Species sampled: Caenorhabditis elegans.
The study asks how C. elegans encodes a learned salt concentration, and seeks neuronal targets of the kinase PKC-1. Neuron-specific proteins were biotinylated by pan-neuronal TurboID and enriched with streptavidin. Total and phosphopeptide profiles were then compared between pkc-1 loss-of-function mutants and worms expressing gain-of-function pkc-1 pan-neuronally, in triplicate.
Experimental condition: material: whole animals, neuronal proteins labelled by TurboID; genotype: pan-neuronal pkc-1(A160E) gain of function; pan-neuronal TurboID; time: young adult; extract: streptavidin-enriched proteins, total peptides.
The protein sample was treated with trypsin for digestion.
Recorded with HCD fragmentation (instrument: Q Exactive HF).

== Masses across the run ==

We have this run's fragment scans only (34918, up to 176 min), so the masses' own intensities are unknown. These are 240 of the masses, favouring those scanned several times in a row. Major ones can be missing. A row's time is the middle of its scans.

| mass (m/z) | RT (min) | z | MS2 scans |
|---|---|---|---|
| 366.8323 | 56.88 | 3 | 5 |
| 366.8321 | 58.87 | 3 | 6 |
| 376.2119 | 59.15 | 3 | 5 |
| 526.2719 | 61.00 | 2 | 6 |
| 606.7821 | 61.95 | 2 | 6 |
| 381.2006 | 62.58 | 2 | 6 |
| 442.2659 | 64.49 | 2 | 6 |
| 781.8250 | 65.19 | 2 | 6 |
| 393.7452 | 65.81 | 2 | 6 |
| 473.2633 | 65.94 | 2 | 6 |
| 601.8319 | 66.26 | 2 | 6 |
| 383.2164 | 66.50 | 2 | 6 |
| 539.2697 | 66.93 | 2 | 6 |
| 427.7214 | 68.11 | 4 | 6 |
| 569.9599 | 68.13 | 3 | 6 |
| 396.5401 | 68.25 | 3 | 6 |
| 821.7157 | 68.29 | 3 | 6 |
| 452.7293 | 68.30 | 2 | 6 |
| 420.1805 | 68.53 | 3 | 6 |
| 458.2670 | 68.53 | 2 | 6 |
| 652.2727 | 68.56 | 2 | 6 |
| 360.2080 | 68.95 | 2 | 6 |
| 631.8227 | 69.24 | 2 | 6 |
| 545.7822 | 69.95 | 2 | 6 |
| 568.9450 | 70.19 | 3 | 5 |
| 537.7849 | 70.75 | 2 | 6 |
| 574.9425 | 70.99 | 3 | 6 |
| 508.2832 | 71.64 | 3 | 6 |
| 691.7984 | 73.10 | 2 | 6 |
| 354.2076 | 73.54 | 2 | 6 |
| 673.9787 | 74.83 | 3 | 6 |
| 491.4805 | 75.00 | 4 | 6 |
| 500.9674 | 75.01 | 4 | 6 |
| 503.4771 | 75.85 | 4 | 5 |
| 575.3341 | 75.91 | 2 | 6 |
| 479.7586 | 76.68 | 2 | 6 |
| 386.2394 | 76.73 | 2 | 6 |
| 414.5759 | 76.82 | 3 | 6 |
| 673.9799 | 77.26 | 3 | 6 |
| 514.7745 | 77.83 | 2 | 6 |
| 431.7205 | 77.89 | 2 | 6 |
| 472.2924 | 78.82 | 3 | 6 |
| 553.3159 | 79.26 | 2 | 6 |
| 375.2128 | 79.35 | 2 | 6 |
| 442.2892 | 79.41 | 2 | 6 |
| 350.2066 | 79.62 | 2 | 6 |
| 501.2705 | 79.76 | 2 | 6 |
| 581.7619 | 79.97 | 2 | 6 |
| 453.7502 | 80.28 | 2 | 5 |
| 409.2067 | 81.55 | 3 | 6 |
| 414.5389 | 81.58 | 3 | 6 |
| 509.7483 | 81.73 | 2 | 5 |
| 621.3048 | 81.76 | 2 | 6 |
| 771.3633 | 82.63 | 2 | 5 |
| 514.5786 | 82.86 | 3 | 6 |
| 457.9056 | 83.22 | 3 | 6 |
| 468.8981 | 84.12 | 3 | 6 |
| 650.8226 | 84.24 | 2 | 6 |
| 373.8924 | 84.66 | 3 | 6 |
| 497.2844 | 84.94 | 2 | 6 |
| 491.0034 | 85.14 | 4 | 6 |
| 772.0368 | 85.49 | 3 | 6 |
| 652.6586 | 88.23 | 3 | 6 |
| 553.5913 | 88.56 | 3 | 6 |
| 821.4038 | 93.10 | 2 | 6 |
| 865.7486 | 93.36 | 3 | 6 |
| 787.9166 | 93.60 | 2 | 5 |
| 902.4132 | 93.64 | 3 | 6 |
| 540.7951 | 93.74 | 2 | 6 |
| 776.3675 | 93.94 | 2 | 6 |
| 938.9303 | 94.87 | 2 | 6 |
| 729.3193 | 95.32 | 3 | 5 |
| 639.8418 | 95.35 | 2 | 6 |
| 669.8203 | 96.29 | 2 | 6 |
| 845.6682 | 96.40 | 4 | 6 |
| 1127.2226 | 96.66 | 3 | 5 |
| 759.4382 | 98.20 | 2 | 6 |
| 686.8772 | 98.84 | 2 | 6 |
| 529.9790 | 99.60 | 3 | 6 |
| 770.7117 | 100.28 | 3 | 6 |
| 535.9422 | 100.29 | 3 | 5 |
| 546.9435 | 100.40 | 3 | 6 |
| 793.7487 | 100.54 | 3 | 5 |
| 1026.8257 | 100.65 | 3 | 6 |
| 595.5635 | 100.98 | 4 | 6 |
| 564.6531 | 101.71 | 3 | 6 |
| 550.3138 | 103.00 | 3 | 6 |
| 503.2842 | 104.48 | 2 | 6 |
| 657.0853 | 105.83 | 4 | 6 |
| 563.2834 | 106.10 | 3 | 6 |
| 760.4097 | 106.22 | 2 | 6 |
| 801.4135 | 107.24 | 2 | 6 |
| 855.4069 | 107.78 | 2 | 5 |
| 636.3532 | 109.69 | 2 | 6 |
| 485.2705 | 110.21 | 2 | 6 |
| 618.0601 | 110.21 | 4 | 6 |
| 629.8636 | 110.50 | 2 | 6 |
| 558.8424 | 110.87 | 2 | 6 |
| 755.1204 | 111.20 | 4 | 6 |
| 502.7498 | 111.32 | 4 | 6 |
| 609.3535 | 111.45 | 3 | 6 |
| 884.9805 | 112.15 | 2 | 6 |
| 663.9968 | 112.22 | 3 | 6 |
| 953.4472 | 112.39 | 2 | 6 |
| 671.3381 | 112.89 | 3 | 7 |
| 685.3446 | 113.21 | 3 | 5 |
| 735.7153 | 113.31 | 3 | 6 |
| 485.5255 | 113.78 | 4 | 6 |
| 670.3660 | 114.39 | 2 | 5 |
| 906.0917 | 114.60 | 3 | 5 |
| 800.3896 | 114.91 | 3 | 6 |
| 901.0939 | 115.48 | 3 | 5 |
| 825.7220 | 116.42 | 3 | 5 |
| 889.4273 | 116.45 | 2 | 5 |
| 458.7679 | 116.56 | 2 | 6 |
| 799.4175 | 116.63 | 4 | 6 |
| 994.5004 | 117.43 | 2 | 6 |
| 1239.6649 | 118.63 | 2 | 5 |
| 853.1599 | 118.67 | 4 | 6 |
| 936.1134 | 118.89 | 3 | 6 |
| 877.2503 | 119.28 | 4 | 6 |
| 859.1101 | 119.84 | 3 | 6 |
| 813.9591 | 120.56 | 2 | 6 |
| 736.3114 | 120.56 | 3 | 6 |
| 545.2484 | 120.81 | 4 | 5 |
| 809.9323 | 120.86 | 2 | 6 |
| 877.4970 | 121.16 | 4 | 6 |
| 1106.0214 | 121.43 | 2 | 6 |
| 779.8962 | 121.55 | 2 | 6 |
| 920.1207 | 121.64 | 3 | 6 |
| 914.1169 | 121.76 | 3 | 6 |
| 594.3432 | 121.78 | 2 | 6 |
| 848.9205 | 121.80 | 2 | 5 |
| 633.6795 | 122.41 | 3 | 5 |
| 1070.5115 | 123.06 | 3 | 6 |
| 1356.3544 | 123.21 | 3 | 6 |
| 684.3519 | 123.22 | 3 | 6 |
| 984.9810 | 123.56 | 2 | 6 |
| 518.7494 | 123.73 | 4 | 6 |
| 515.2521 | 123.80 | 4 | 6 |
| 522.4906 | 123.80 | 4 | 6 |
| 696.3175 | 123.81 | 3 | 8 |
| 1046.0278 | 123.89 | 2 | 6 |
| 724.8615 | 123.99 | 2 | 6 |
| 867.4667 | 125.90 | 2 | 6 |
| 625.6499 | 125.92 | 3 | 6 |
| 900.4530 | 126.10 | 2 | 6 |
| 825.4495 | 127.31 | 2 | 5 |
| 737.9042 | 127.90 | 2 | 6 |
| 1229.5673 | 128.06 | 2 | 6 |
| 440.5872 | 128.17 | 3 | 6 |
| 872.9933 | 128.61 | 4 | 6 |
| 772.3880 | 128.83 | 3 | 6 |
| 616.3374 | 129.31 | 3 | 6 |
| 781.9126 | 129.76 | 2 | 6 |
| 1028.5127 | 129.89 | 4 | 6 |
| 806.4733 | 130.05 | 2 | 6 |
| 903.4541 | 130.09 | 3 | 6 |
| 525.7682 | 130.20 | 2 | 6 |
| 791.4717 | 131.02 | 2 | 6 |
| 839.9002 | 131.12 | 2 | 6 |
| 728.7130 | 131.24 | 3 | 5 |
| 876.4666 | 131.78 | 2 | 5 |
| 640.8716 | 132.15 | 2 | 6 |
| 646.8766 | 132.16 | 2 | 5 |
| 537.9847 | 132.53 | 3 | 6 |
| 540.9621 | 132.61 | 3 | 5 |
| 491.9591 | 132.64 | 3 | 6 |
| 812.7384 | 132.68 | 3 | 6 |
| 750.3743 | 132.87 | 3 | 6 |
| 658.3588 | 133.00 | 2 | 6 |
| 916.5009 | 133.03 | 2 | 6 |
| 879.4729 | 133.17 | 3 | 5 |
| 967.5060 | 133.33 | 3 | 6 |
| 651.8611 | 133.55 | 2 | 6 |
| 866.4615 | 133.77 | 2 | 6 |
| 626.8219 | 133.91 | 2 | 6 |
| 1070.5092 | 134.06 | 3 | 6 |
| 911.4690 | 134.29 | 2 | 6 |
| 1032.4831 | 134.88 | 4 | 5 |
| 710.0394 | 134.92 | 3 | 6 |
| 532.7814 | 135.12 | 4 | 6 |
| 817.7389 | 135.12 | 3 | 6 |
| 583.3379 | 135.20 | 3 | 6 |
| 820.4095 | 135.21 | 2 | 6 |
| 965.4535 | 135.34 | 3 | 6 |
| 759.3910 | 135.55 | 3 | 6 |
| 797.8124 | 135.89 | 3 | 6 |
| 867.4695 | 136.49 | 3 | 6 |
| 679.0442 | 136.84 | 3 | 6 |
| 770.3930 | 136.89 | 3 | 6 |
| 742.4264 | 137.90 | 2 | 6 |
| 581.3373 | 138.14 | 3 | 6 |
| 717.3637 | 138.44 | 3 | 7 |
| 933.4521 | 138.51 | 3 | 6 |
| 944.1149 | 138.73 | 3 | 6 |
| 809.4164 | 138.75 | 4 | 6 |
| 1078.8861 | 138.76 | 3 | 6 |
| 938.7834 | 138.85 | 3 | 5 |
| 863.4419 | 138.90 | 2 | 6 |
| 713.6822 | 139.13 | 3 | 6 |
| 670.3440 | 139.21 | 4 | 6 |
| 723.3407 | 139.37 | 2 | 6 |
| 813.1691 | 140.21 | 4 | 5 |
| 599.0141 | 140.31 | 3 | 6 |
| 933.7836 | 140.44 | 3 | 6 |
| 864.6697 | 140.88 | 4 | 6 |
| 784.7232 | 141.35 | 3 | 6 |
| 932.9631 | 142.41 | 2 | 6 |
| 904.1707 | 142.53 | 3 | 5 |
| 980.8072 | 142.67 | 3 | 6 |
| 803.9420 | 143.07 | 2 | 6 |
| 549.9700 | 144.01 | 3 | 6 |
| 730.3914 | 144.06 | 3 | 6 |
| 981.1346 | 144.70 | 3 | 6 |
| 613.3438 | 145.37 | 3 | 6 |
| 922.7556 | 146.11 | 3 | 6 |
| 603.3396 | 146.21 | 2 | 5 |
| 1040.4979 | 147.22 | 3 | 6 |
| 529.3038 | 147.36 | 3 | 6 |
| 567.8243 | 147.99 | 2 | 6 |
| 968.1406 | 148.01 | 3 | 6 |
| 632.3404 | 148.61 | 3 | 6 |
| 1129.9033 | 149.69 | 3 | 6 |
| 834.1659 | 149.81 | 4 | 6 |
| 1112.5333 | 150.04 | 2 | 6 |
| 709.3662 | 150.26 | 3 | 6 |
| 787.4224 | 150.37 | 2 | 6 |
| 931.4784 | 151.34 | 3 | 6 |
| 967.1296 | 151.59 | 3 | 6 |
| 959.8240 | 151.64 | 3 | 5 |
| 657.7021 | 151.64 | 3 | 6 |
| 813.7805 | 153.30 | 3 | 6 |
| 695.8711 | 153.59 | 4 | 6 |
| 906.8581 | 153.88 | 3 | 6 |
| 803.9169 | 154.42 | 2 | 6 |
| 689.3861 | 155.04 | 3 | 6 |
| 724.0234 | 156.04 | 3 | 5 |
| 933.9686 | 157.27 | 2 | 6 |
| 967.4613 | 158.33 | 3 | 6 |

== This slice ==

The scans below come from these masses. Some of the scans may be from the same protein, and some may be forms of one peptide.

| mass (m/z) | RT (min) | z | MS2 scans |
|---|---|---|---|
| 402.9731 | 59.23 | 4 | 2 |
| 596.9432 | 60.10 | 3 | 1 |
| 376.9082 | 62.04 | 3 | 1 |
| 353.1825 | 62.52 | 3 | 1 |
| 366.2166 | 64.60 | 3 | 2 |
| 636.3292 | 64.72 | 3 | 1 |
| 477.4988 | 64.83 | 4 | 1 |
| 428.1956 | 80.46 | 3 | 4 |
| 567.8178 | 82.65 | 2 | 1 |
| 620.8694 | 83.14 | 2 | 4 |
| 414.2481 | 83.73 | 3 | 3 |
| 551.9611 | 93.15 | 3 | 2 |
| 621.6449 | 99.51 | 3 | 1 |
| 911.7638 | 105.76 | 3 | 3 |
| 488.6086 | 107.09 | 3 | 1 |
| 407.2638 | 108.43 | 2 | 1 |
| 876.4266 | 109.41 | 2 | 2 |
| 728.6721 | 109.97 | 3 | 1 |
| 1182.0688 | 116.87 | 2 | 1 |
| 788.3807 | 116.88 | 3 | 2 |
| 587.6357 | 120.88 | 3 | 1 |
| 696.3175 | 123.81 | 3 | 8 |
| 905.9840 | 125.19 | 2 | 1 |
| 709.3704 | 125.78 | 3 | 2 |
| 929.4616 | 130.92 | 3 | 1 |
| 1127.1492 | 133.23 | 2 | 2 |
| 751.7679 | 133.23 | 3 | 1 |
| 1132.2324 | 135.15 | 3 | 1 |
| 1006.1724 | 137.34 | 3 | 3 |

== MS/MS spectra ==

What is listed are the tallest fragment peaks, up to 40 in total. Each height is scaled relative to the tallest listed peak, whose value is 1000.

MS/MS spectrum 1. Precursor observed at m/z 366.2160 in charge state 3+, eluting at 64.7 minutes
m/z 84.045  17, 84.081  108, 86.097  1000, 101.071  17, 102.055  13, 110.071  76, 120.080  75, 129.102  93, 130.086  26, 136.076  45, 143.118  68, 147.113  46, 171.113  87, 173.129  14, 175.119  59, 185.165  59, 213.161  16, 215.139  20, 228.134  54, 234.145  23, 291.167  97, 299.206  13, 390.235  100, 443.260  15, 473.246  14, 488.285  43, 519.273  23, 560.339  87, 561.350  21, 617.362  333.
Proposed peptides: no peptide assigned

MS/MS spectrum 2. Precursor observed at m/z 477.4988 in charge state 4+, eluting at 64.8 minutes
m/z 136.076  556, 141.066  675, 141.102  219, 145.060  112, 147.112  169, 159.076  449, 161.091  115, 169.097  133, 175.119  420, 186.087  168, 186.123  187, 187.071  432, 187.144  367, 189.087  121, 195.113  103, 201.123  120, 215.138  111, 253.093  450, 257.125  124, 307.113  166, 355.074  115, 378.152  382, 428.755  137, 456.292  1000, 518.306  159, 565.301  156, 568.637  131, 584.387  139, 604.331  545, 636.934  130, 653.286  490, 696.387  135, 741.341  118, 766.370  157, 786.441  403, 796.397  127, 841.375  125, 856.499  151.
Proposed peptides: {"ADGSGQAIHDVSGQKPIAR": "90%"}
Source protein: Calpain catalytic domain-containing protein (clp-7, Q9N4B1)
Fragment assignments: 145.060 GS internal | 159.076 a2 | 175.119 y1 | 186.087 GQ internal | 187.071 b2 | 253.093 HD internal | 257.125 GQA internal | 428.755 y8(2+) | 456.292 y4 | 584.387 y5 | 604.331 y11(2+) | 696.387 y13(2+) | 856.499 y8

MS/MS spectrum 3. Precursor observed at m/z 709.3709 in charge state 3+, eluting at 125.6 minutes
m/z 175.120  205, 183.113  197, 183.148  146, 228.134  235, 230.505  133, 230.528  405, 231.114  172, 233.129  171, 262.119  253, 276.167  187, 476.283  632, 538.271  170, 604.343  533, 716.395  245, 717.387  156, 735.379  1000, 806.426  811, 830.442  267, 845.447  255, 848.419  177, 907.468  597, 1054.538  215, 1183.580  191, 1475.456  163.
Proposed peptides: {"GAVPYKDVIEFTAMQSLTR": "99%"}
Source protein: Ufm1-specific protease (odr-8, Q94218)
Fragment assignments: 175.120 y1 | 228.134 b3 | 276.167 y2 | 476.283 y4 | 604.343 y5 | 716.395 PYKDVI internal | 735.379 y6 | 806.426 y7 | 830.442 b8 | 907.468 y8 | 1054.538 y9 | 1183.580 y10

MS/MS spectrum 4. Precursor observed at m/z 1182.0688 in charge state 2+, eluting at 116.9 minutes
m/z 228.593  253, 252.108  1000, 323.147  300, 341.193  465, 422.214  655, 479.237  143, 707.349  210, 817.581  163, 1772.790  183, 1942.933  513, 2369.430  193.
Proposed peptides: {"HNAVGIDLGTTYSC(+57.02)VGVFMHGK": "90%"}
Source protein: Heat shock protein hsp-1 (hsp-1, P09446)
Fragment assignments: 252.108 b2 | 323.147 b3 | 341.193 y3 | 422.214 b4 | 479.237 b5 | 707.349 b7

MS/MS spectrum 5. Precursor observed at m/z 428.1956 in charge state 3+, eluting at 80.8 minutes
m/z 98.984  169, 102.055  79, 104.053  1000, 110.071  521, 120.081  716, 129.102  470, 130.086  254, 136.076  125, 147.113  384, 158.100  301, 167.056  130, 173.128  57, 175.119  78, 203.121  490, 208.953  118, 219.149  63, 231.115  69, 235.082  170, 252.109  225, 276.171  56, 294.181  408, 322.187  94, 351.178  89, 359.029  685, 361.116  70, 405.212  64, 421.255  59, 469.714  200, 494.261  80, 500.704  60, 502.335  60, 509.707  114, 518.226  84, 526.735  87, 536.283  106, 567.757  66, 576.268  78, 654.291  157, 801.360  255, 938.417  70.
Proposed peptides: {"MVNHFC(+57.02)AEFK": "99%"}
Source protein: Heat shock protein hsp-1 (hsp-1, P09446)
Fragment assignments: 102.055 immonium E | 104.053 immonium M | 110.071 immonium H | 120.081 immonium F | 129.102 y1-H2O | 130.086 y1-NH3 | 147.113 y1 | 203.121 a2 | 231.115 b2 | 252.109 NH internal | 276.171 y2-H2O | 294.181 y2 | 351.178 VNH internal | 361.116 C(+57.02)AE internal | 405.212 y3-H2O | 469.714 y7(2+) | 494.261 y4 | 518.226 y8-NH3(2+) | 526.735 y8(2+) | 567.757 y9-NH3(2+) | 576.268 y9(2+) | 654.291 y5 | 801.360 y6 | 938.417 y7

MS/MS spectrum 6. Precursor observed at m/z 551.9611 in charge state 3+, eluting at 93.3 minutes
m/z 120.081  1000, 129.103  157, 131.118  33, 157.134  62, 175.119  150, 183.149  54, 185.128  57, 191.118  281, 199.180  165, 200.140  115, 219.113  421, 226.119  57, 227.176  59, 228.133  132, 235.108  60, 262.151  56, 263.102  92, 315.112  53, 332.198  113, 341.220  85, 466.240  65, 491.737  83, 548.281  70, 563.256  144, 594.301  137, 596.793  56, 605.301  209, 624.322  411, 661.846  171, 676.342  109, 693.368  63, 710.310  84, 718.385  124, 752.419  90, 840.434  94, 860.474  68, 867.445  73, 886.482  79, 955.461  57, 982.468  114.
Proposed peptides: {"FALLNLDDKPQHSR": "99%"}
Source protein: K+/Cl-Cotransporter (kcc-2, H2KZC3)
Fragment assignments: 120.081 immonium F | 157.134 AL-CO internal | 175.119 y1 | 185.128 AL internal | 191.118 a2 | 199.180 LL-CO internal | 200.140 LN-CO internal | 219.113 b2 | 226.119 PQ internal | 227.176 LL internal | 228.133 LN internal | 262.151 y2 | 332.198 b3 | 341.220 LLN internal | 491.737 y8(2+) | 548.281 y9(2+) | 596.793 y10-NH3(2+) | 605.301 y10(2+) | 624.322 y5 | 661.846 y11(2+) | 718.385 y12(2+) | 752.419 y6 | 867.445 y7 | 982.468 y8

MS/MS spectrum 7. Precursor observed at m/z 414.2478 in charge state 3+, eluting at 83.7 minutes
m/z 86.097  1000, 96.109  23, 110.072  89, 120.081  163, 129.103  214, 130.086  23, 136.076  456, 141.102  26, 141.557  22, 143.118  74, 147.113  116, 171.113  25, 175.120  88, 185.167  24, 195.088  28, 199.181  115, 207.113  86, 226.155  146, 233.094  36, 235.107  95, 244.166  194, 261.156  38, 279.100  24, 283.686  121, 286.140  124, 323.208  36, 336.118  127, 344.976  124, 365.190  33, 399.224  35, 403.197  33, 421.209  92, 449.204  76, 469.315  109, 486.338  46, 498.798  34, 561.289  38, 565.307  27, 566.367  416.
Proposed peptides: {"YDGIILPPKPK": "99%"}
Source protein: Large ribosomal subunit protein uL5A (rpl-11.1, Q94300) (or a close relative)
Fragment assignments: 86.097 immonium L/I | 129.103 y1-H2O | 130.086 y1-NH3 | 136.076 immonium Y | 143.118 GI-CO internal | 147.113 y1 | 171.113 GI internal | 226.155 y2-H2O | 244.166 y2 | 279.100 b2 | 283.686 y5(2+) | 286.140 DGI internal | 323.208 PPK internal | 336.118 b3 | 399.224 DGII internal | 421.209 a4 | 449.204 b4 | 469.315 y4 | 566.367 y5

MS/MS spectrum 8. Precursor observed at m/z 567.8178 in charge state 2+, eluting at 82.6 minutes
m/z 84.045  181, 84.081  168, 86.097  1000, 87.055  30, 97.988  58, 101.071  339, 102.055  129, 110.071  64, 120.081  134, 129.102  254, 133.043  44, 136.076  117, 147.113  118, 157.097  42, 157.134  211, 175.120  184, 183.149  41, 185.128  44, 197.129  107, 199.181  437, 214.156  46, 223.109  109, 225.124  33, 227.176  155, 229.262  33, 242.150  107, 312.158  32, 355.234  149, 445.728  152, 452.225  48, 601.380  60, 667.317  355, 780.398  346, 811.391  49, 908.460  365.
Proposed peptides: {"LLQISQNYR": "99%"}
Source protein: Mannose-P-dolichol utilization defect 1 protein homolog (mpdu-1, Q20157)
Fragment assignments: 84.045 immonium Q-NH3 | 86.097 immonium L/I | 87.055 immonium N | 101.071 immonium Q | 136.076 immonium Y | 175.120 y1 | 199.181 a2 | 214.156 LQ-CO internal | 227.176 b2 | 242.150 LQ internal | 355.234 b3 | 445.728 y7-H2O(2+) | 452.225 y3 | 667.317 y5 | 780.398 y6 | 908.460 y7

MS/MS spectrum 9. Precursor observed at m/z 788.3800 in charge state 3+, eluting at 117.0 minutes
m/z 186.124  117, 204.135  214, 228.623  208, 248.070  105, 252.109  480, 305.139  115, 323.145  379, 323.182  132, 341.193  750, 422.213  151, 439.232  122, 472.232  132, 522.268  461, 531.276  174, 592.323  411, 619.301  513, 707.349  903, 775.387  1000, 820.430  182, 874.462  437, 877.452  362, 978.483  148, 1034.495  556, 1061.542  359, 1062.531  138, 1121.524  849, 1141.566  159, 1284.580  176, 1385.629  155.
Same neutral mass as scan 4, in a different charge state and at about the same time. Shared peaks include that scan's b2, b3, b4, b7 and y3.
Proposed peptides: {"HNAVGIDLGTTYSC(+57.02)VGVFMHGK": "99%"}
Source protein: Heat shock protein hsp-1 (hsp-1, P09446)
Fragment assignments: 186.124 y2-H2O | 204.135 y2 | 248.070 SC(+57.02) internal | 252.109 b2 | 305.139 b3-H2O | 323.145 b3 | 323.182 y3-H2O | 341.193 y3 | 422.213 b4 | 439.232 b9(2+) | 472.232 y4 | 531.276 b11-H2O(2+) | 592.323 b6 | 619.301 y5 | 707.349 b7 | 775.387 y7 | 820.430 b8 | 874.462 y8 | 877.452 b9 | 978.483 b10 | 1034.495 y9 | 1061.542 b11-H2O | 1062.531 b11-NH3 | 1121.524 y10 | 1284.580 y11 | 1385.629 y12

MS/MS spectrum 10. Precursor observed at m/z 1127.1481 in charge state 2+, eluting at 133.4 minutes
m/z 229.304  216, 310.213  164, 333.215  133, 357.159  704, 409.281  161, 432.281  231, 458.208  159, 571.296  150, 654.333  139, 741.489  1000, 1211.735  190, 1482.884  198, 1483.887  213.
Proposed peptides: {"SIPMQTLTAVQTAGIPIVVVSK": "60%"}
Source protein: Mannose-P-dolichol utilization defect 1 protein homolog (mpdu-1, Q20157), if the peptide is right
Fragment assignments: 310.213 PIV internal | 333.215 y3 | 357.159 PMQ internal | 409.281 PIVV internal | 432.281 y4 | 458.208 PMQT internal | 741.489 y7 | 1211.735 y12 | 1482.884 y15 | 1483.887 y15 iso1

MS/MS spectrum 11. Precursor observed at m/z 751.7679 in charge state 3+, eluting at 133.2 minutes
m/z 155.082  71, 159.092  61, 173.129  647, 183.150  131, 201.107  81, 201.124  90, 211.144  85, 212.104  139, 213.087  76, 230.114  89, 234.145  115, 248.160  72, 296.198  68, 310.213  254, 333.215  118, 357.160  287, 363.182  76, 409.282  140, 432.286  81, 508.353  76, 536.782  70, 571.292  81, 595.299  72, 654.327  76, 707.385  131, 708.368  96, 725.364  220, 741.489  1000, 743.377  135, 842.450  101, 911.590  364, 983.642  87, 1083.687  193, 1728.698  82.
Proposed peptides: {"SIPMQTLTAVQTAGIPIVVVSK": "90%"}
Source protein: Mannose-P-dolichol utilization defect 1 protein homolog (mpdu-1, Q20157)
Fragment assignments: 173.129 a2 | 183.150 IP-CO internal | 201.124 b2 | 211.144 IP internal | 212.104 QT-H2O internal | 230.114 QT internal | 234.145 y2 | 310.213 PIV internal | 333.215 y3 | 357.160 PMQ internal | 409.282 PIVV internal | 432.286 y4 | 508.353 PIVVV internal | 571.292 PMQTL internal | 741.489 y7 | 911.590 y9 | 1083.687 y11

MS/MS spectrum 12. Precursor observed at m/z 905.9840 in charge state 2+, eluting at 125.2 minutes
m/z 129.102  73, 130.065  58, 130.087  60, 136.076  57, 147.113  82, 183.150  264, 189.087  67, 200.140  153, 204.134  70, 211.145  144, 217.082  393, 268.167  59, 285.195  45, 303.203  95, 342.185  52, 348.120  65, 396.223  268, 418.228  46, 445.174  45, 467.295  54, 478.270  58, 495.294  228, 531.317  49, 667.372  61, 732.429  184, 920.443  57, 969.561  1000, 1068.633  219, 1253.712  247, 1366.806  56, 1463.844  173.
Proposed peptides: {"SEMPLGQVPVLEIDGVK": "99%"}
Source protein: Probable glutathione S-transferase gst-36 (gst-36, Q09607)
Fragment assignments: 129.102 y1-H2O | 130.087 y1-NH3 | 147.113 y1 | 183.150 PL-CO internal | 189.087 a2 | 211.145 PL internal | 217.082 b2 | 268.167 PLG internal | 303.203 y3 | 342.185 MPL internal | 348.120 b3 | 396.223 PLGQ internal | 418.228 y4 | 445.174 b4 | 495.294 PLGQV internal | 531.317 y5 | 667.372 PVLEID internal | 732.429 y14(2+) | 969.561 y9 | 1068.633 y10 | 1253.712 y12 | 1366.806 y13 | 1463.844 y14

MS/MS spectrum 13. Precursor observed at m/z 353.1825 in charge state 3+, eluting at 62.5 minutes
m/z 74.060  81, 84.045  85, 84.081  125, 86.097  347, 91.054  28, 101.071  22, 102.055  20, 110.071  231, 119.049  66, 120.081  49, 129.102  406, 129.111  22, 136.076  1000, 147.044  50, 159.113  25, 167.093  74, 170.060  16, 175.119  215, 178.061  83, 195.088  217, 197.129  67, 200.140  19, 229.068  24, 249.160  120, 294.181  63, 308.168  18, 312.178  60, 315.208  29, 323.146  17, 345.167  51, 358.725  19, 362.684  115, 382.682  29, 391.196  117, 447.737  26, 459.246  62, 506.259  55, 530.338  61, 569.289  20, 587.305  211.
Proposed peptides: {"YLGHQFHR": "99%"}
Source protein: Probable glutathione S-transferase gst-36 (gst-36, Q09607)
Fragment assignments: 84.045 immonium Q-NH3 | 86.097 immonium L/I | 101.071 immonium Q | 110.071 immonium H | 120.081 immonium F | 136.076 immonium Y | 167.093 GH-CO internal | 175.119 y1 | 195.088 GH internal | 249.160 a2 | 312.178 y2 | 323.146 GHQ internal | 362.684 y5(2+) | 382.682 y6-NH3(2+) | 391.196 y6(2+) | 447.737 y7(2+) | 459.246 y3 | 587.305 y4

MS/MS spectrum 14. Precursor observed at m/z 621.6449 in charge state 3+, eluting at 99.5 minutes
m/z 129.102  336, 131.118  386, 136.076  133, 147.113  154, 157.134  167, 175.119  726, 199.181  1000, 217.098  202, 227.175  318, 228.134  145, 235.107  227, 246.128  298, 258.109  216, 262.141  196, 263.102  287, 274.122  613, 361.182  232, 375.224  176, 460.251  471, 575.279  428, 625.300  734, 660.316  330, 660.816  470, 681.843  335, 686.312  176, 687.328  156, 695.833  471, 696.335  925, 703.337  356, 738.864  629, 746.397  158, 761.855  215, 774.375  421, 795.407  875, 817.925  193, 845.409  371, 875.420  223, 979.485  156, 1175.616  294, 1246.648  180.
Proposed peptides: {"LC(+57.02)LNIC(+57.02)VGESGDRLTR": "90%"}
Source protein: Large ribosomal subunit protein uL5A (rpl-11.1, Q94300) (or a close relative)
Fragment assignments: 175.119 y1 | 246.128 a2 | 274.122 b2 | 625.300 y11(2+) | 681.843 y12(2+) | 738.864 y13(2+) | 795.407 y14(2+) | 875.420 y15(2+)
Another precursor seems to contribute: VKADRDESSPYAAMLAAQDVADR [z=4] - 361.182 y3 | 460.251 y4 | 575.279 y5 | 703.337 y6 | 774.375 y7 | 845.409 y8

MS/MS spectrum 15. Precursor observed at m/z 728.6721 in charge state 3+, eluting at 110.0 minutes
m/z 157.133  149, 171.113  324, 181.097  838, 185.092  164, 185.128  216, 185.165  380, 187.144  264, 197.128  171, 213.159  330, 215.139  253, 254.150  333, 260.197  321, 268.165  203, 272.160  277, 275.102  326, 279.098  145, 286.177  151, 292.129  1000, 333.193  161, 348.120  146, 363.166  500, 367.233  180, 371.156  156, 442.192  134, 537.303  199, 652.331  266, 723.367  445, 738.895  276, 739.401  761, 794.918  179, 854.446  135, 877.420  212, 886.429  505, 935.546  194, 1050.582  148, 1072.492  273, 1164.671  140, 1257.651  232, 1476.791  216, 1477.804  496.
Proposed peptides: {"GLTLVAHC(+57.02)MEGEYADNYLK": "90%"}
Source protein: K+/Cl-Cotransporter (kcc-2, H2KZC3)
Fragment assignments: 171.113 b2 | 254.150 b3-H2O | 260.197 y2 | 272.160 b3 | 367.233 b4-H2O | 537.303 y4 | 652.331 y5 | 723.367 y6 | 886.429 y7 | 1072.492 y9

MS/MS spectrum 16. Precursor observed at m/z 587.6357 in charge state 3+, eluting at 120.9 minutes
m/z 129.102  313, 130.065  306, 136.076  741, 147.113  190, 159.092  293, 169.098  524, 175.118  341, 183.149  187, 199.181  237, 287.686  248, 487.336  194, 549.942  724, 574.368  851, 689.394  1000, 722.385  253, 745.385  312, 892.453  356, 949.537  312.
Proposed peptides: {"IPGWNDEFLDSALKR": "90%"}
Source protein: TOG domain-containing protein (gcn-1, B3CJ34)
Fragment assignments: 159.092 immonium W | 175.118 y1 | 183.149 a2 | 287.686 y5(2+) | 487.336 y4 | 549.942 y14(3+) | 574.368 y5 | 689.394 y6 | 949.537 y8

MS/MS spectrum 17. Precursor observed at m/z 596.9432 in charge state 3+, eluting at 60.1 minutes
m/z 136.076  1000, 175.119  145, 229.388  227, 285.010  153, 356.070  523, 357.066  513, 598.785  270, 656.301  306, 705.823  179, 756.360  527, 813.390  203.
Proposed peptides: {"YNTVDSQYKEDRDR": "90%"}
Source protein: Pre-RNA processing 21 (prp-21, G5ECL3)
Fragment assignments: 136.076 immonium Y | 175.119 y1 | 598.785 y9(2+) | 656.301 y10(2+) | 756.360 y12(2+) | 813.390 y13(2+)

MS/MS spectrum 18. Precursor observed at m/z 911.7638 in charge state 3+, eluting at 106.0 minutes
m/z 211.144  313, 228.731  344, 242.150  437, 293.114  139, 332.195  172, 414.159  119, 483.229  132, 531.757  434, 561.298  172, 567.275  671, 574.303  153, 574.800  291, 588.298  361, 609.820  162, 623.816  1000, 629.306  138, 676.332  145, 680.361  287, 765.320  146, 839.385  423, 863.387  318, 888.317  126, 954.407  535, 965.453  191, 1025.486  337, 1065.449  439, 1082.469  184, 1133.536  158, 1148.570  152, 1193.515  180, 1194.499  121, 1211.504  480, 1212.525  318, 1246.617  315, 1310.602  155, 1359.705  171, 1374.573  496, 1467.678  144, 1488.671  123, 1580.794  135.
Proposed peptides: {"IPLC(+57.02)EQHSPLALYEQDYDTQGQK": "99%"}
Source protein: K+/Cl-Cotransporter (kcc-2, H2KZC3)
Fragment assignments: 211.144 b2 | 293.114 YE internal | 332.195 y3 | 483.229 b8(2+) | 531.757 b9(2+) | 561.298 y5 | 588.298 b10(2+) | 623.816 b11(2+) | 676.332 y6 | 680.361 b12(2+) | 839.385 y7 | 954.407 y8 | 965.453 b8 | 1065.449 y9-NH3 | 1082.469 y9 | 1193.515 y10-H2O | 1194.499 y10-NH3 | 1211.504 y10 | 1246.617 b11 | 1310.602 y22(2+) | 1359.705 b12 | 1374.573 y11

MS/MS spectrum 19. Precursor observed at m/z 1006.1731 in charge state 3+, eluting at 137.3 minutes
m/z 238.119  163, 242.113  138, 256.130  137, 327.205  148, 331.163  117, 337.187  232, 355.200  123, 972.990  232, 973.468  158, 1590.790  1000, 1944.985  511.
Proposed peptides: {"ASTAVASAENAVPASVPAATLSSEFFDHIR": "60%"}
Source protein: Mitochondrial Ribosomal Protein, Large (mrpl-39, Q4W5T0), if the peptide is right
Fragment assignments: 238.119 PAS-H2O internal | 242.113 b3-H2O | 256.130 PAS internal | 331.163 b4 | 355.200 VPAS internal | 972.990 y18(2+) | 973.468 b11 | 1590.790 y14 | 1944.985 y18

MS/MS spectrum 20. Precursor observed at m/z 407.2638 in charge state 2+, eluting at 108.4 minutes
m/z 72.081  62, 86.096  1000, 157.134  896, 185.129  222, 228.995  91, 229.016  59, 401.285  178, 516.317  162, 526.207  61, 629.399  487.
Proposed peptides: {"AILDLIR": "40%", "ALIDILR": "40%"}
Source protein: Nucleoside hydrolase (Y43F8C.13, Q9XWN7) (or a close relative), if the peptide is right
Fragment assignments (first sequence): 86.096 immonium L/I | 157.134 a2 | 185.129 b2 | 401.285 y3 | 516.317 y4 | 629.399 y5

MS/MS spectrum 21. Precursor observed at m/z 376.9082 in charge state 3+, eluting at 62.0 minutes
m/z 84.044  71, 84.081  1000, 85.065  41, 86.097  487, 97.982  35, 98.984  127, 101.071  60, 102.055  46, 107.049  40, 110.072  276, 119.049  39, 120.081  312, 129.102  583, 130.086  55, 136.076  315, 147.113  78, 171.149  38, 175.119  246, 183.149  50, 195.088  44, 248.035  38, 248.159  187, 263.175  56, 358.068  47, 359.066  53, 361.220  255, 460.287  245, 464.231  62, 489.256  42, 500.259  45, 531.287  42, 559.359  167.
Proposed peptides: {"KVDKVVVSVR": "90%"}
Source protein: Mitochondrial Ribosomal Protein, Large (mrpl-39, Q4W5T0)
Fragment assignments: 84.081 immonium K-NH3 | 175.119 y1 | 361.220 y3 | 460.287 y4 | 559.359 y5

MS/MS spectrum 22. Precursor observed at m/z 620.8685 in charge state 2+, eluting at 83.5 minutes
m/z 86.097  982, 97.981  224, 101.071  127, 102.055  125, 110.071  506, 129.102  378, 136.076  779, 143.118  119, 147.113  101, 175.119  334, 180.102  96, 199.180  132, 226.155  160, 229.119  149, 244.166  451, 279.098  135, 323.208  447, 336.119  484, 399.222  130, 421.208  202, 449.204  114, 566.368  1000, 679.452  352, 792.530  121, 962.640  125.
The same neutral mass as scan 7, in a different charge state and at about the same time. The peaks in common include that scan's b2, b3, b4, y1, y2 and y5.
Proposed peptides: {"YDGIILPPKPK": "99%"}
Source protein: Large ribosomal subunit protein uL5A (rpl-11.1, Q94300) (or a close relative)
Fragment assignments: 86.097 immonium L/I | 129.102 y1-H2O | 136.076 immonium Y | 147.113 y1 | 226.155 y2-H2O | 244.166 y2 | 279.098 b2 | 323.208 PPK internal | 336.119 b3 | 399.222 DGII internal | 421.208 a4 | 449.204 b4 | 566.368 y5 | 679.452 y6 | 792.530 y7 | 962.640 y9

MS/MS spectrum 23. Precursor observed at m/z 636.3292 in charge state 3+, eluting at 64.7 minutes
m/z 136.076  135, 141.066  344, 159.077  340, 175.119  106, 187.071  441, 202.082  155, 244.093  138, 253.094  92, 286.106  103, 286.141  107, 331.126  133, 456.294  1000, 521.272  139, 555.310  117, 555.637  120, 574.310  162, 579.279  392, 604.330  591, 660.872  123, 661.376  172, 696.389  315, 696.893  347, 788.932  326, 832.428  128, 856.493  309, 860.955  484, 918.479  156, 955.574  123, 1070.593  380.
The same neutral mass as scan 2, at another charge and at about the same time. The peaks in common include scan 2's b2, y1, y4, y8, y11(2+) and y13(2+).
Proposed peptides: {"ADGSGQAIHDVSGQKPIAR": "99%"}
Source protein: Calpain catalytic domain-containing protein (clp-7, Q9N4B1)
Fragment assignments: 159.077 a2 | 175.119 y1 | 187.071 b2 | 202.082 GSG internal | 244.093 b3 | 253.094 HD internal | 331.126 b4 | 456.294 y4 | 574.310 y17(3+) | 604.330 y11(2+) | 660.872 y12(2+) | 661.376 y12(2+) iso1 | 696.389 y13(2+) | 696.893 y13(2+) iso1 | 788.932 y15(2+) | 856.493 y8 | 860.955 y17(2+) | 918.479 y18(2+) | 955.574 y9 | 1070.593 y10

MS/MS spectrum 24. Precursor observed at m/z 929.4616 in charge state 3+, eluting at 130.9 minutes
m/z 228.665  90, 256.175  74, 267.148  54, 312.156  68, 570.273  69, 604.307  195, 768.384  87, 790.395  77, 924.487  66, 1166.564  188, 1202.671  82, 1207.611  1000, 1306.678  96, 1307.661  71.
Proposed peptides: {"RVPGC(+57.02)PTPVDSWQVPGEWYVSTLR": "90%"}
Source protein: TOG domain-containing protein (gcn-1, B3CJ34)
Fragment assignments: 256.175 b2 | 312.156 PVD internal | 570.273 b5 | 604.307 y10(2+) | 768.384 b7 | 790.395 b14(2+) | 924.487 y7 | 1166.564 b11 | 1207.611 y10 | 1306.678 y11

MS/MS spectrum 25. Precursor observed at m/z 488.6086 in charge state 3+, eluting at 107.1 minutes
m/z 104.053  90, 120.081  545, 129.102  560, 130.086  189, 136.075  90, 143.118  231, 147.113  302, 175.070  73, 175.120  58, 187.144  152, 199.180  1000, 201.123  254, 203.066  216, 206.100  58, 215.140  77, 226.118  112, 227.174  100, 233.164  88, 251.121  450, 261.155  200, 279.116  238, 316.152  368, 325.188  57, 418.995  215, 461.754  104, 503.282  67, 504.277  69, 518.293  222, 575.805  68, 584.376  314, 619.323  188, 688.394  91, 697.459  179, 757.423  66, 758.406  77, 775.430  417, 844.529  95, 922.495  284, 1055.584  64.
Proposed peptides: {"LLSDLFSGKELNK": "99%"}
Source protein: Heat shock protein hsp-1 (hsp-1, P09446)
Fragment assignments: 120.081 immonium F | 129.102 y1-H2O | 130.086 y1-NH3 | 147.113 y1 | 175.070 SD-CO internal | 199.180 a2 | 201.123 LS internal | 203.066 SD internal | 227.174 b2 | 261.155 y2 | 316.152 LSD internal | 461.754 y8(2+) | 503.282 y4 | 518.293 y9(2+) | 575.805 y10(2+) | 619.323 y11(2+) | 688.394 y6 | 757.423 y7-H2O | 758.406 b7-H2O | 775.430 y7 | 922.495 y8

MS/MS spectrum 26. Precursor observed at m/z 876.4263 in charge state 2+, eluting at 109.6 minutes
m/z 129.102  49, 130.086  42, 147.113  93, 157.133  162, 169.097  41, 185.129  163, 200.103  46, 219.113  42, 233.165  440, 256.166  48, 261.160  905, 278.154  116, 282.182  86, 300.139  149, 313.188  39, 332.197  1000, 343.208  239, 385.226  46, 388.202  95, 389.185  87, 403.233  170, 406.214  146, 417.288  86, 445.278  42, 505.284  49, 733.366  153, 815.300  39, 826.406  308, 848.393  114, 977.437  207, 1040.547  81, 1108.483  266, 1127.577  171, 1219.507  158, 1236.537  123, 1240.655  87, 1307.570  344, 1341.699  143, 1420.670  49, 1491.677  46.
Proposed peptides: {"LFAIAQMEDNNVQMK": "99%"}
Source protein: K+/Cl-Cotransporter (kcc-2, H2KZC3)
Fragment assignments: 129.102 y1-H2O | 130.086 y1-NH3 | 147.113 y1 | 157.133 AI-CO internal | 185.129 AI internal | 200.103 AQ internal | 219.113 FA internal | 233.165 a2 | 256.166 AIA internal | 261.160 b2 | 278.154 y2 | 313.188 IAQ internal | 332.197 b3 | 388.202 y3-H2O | 389.185 y3-NH3 | 403.233 FAIA internal | 406.214 y3 | 417.288 a4 | 445.278 b4 | 505.284 y4 | 733.366 y6 | 848.393 y7 | 977.437 y8 | 1108.483 y9 | 1219.507 y10-NH3 | 1236.537 y10 | 1307.570 y11 | 1420.670 y12

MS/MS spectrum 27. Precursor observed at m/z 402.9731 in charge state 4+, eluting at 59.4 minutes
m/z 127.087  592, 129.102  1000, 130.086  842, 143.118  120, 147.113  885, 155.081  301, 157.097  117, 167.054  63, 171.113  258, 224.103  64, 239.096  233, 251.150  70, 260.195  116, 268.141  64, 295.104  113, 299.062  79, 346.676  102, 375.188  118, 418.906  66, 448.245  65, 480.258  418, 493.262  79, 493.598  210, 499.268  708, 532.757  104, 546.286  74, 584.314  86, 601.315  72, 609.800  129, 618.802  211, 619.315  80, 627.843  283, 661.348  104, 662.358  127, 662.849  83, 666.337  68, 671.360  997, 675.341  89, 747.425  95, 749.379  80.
Proposed peptides: {"IGPSHRVDKEETIK": "99%"}
Source protein: Large ribosomal subunit protein uL5A (rpl-11.1, Q94300)
Fragment assignments: 127.087 GP-CO internal | 129.102 y1-H2O | 130.086 y1-NH3 | 143.118 a2 | 147.113 y1 | 155.081 GP internal | 171.113 b2 | 260.195 y2 | 480.258 y12(3+) | 499.268 y13(3+) | 601.315 y5-H2O | 627.843 y10(2+) | 662.358 y11-H2O(2+) | 662.849 y11-NH3(2+) | 666.337 b12-H2O(2+) | 671.360 y11(2+) | 675.341 b12(2+) | 747.425 b7

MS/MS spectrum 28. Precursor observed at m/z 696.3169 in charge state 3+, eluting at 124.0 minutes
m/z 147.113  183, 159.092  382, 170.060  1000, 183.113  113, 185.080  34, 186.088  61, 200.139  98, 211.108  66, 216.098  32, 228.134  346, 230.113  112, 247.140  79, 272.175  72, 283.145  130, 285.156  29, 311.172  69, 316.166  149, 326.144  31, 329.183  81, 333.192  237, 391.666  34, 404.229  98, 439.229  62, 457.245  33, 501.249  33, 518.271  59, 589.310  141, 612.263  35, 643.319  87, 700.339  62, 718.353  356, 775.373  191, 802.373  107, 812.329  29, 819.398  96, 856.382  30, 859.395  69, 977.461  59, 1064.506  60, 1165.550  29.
Proposed peptides: not identified

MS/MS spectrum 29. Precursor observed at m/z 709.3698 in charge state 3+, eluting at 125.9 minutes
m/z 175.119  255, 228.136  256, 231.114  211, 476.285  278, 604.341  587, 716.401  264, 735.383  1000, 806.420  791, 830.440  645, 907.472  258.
Same precursor as scan 3 and at about the same time. Shared peaks include scan 3's b3, b8, y1, y4, y5, y6, y7 and y8.
Proposed peptides: {"GAVPYKDVIEFTAMQSLTR": "90%"}
Source protein: Ufm1-specific protease (odr-8, Q94218)
Fragment assignments: 175.119 y1 | 228.136 b3 | 476.285 y4 | 604.341 y5 | 716.401 PYKDVI internal | 735.383 y6 | 806.420 y7 | 830.440 b8 | 907.472 y8

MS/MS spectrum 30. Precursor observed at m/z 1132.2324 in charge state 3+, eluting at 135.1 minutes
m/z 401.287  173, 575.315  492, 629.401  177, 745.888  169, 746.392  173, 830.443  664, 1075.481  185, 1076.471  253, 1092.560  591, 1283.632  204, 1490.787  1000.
Proposed peptides: {"KAEFVPSAPPPAYEFSADPSTINAYDLDLIR": "60%"}
Source protein: Pre-RNA processing 21 (prp-21, G5ECL3), if the peptide is right
Fragment assignments: 401.287 y3 | 575.315 b5 | 629.401 y5 | 745.888 y13(2+) | 746.392 y13(2+) iso1 | 830.443 b8 | 1092.560 y9 | 1490.787 y13

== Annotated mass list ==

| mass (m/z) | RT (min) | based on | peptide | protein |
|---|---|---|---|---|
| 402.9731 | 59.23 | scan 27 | IGPSHRVDKEETIK | rpl-11.1 |
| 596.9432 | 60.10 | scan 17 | YNTVDSQYKEDRDR | prp-21 |
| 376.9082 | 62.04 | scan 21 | KVDKVVVSVR | mrpl-39 |
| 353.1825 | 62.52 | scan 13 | YLGHQFHR | gst-36 |
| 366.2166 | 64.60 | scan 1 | unknown | - |
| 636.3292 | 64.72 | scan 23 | ADGSGQAIHDVSGQKPIAR | clp-7 |
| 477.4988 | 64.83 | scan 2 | ADGSGQAIHDVSGQKPIAR | clp-7 |
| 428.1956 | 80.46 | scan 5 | MVNHFC(+57.02)AEFK | hsp-1 |
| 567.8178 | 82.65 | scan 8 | LLQISQNYR | mpdu-1 |
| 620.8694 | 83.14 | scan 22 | YDGIILPPKPK | rpl-11.1 (or a close relative) |
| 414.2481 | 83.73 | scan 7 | YDGIILPPKPK | rpl-11.1 (or a close relative) |
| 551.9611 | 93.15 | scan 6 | FALLNLDDKPQHSR | kcc-2 |
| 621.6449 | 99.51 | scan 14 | LC(+57.02)LNIC(+57.02)VGESGDRLTR | rpl-11.1 (or a close relative) |
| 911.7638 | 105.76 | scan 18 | IPLC(+57.02)EQHSPLALYEQDYDTQGQK | kcc-2 |
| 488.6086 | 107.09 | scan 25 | LLSDLFSGKELNK | hsp-1 |
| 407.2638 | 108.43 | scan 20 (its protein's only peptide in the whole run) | AILDLIR (only a guess) | Y43F8C.13 (or a close relative), if the peptide is right (rests on one peptide) |
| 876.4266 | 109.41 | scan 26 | LFAIAQMEDNNVQMK | kcc-2 |
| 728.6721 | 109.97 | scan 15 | GLTLVAHC(+57.02)MEGEYADNYLK | kcc-2 |
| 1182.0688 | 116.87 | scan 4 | HNAVGIDLGTTYSC(+57.02)VGVFMHGK | hsp-1 |
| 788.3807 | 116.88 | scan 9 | HNAVGIDLGTTYSC(+57.02)VGVFMHGK | hsp-1 |
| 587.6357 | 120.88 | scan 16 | IPGWNDEFLDSALKR | gcn-1 |
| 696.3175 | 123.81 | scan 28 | unknown | - |
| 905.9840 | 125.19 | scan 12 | SEMPLGQVPVLEIDGVK | gst-36 |
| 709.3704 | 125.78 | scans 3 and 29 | GAVPYKDVIEFTAMQSLTR | odr-8 |
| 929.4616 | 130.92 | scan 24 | RVPGC(+57.02)PTPVDSWQVPGEWYVSTLR | gcn-1 |
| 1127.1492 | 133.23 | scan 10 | SIPMQTLTAVQTAGIPIVVVSK (uncertain) | mpdu-1, if the peptide is right |
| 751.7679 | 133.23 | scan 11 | SIPMQTLTAVQTAGIPIVVVSK | mpdu-1 |
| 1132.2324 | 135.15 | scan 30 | KAEFVPSAPPPAYEFSADPSTINAYDLDLIR (uncertain) | prp-21, if the peptide is right |
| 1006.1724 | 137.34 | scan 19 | ASTAVASAENAVPASVPAATLSSEFFDHIR (uncertain) | mrpl-39, if the peptide is right |

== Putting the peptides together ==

- Scans 4, 5, 9 and 25: 3 peptides of Heat shock protein hsp-1 (hsp-1, P09446). These scans cover residues 4-25, 238-247 and 350-362 of its 640 residues.
- Scans 6, 15, 18 and 26: 4 peptides of K+/Cl-Cotransporter (kcc-2, H2KZC3). These scans cover residues 99-121, 704-717, 750-768 and 904-918 of its 1129 residues.
- Scans 7, 14, 22 and 27: 3 peptides of Large ribosomal subunit protein uL5A (rpl-11.1, Q94300). These scans cover residues 27-42, 158-171 and 177-187 of its 196 residues. 2 of the peptides could also come from a close relative.
- Scans 8 and 11: 2 peptides of Mannose-P-dolichol utilization defect 1 protein homolog (mpdu-1, Q20157). These scans cover residues 143-173 of its 242 residues. Scan 10 may belong here too.
- Scans 12 and 13: 2 peptides of Probable glutathione S-transferase gst-36 (gst-36, Q09607). These scans cover residues 44-60 and 70-77 of its 210 residues.
- Scans 16 and 24: 2 peptides of TOG domain-containing protein (gcn-1, B3CJ34). These scans cover residues 613-636 and 912-926 of its 2634 residues.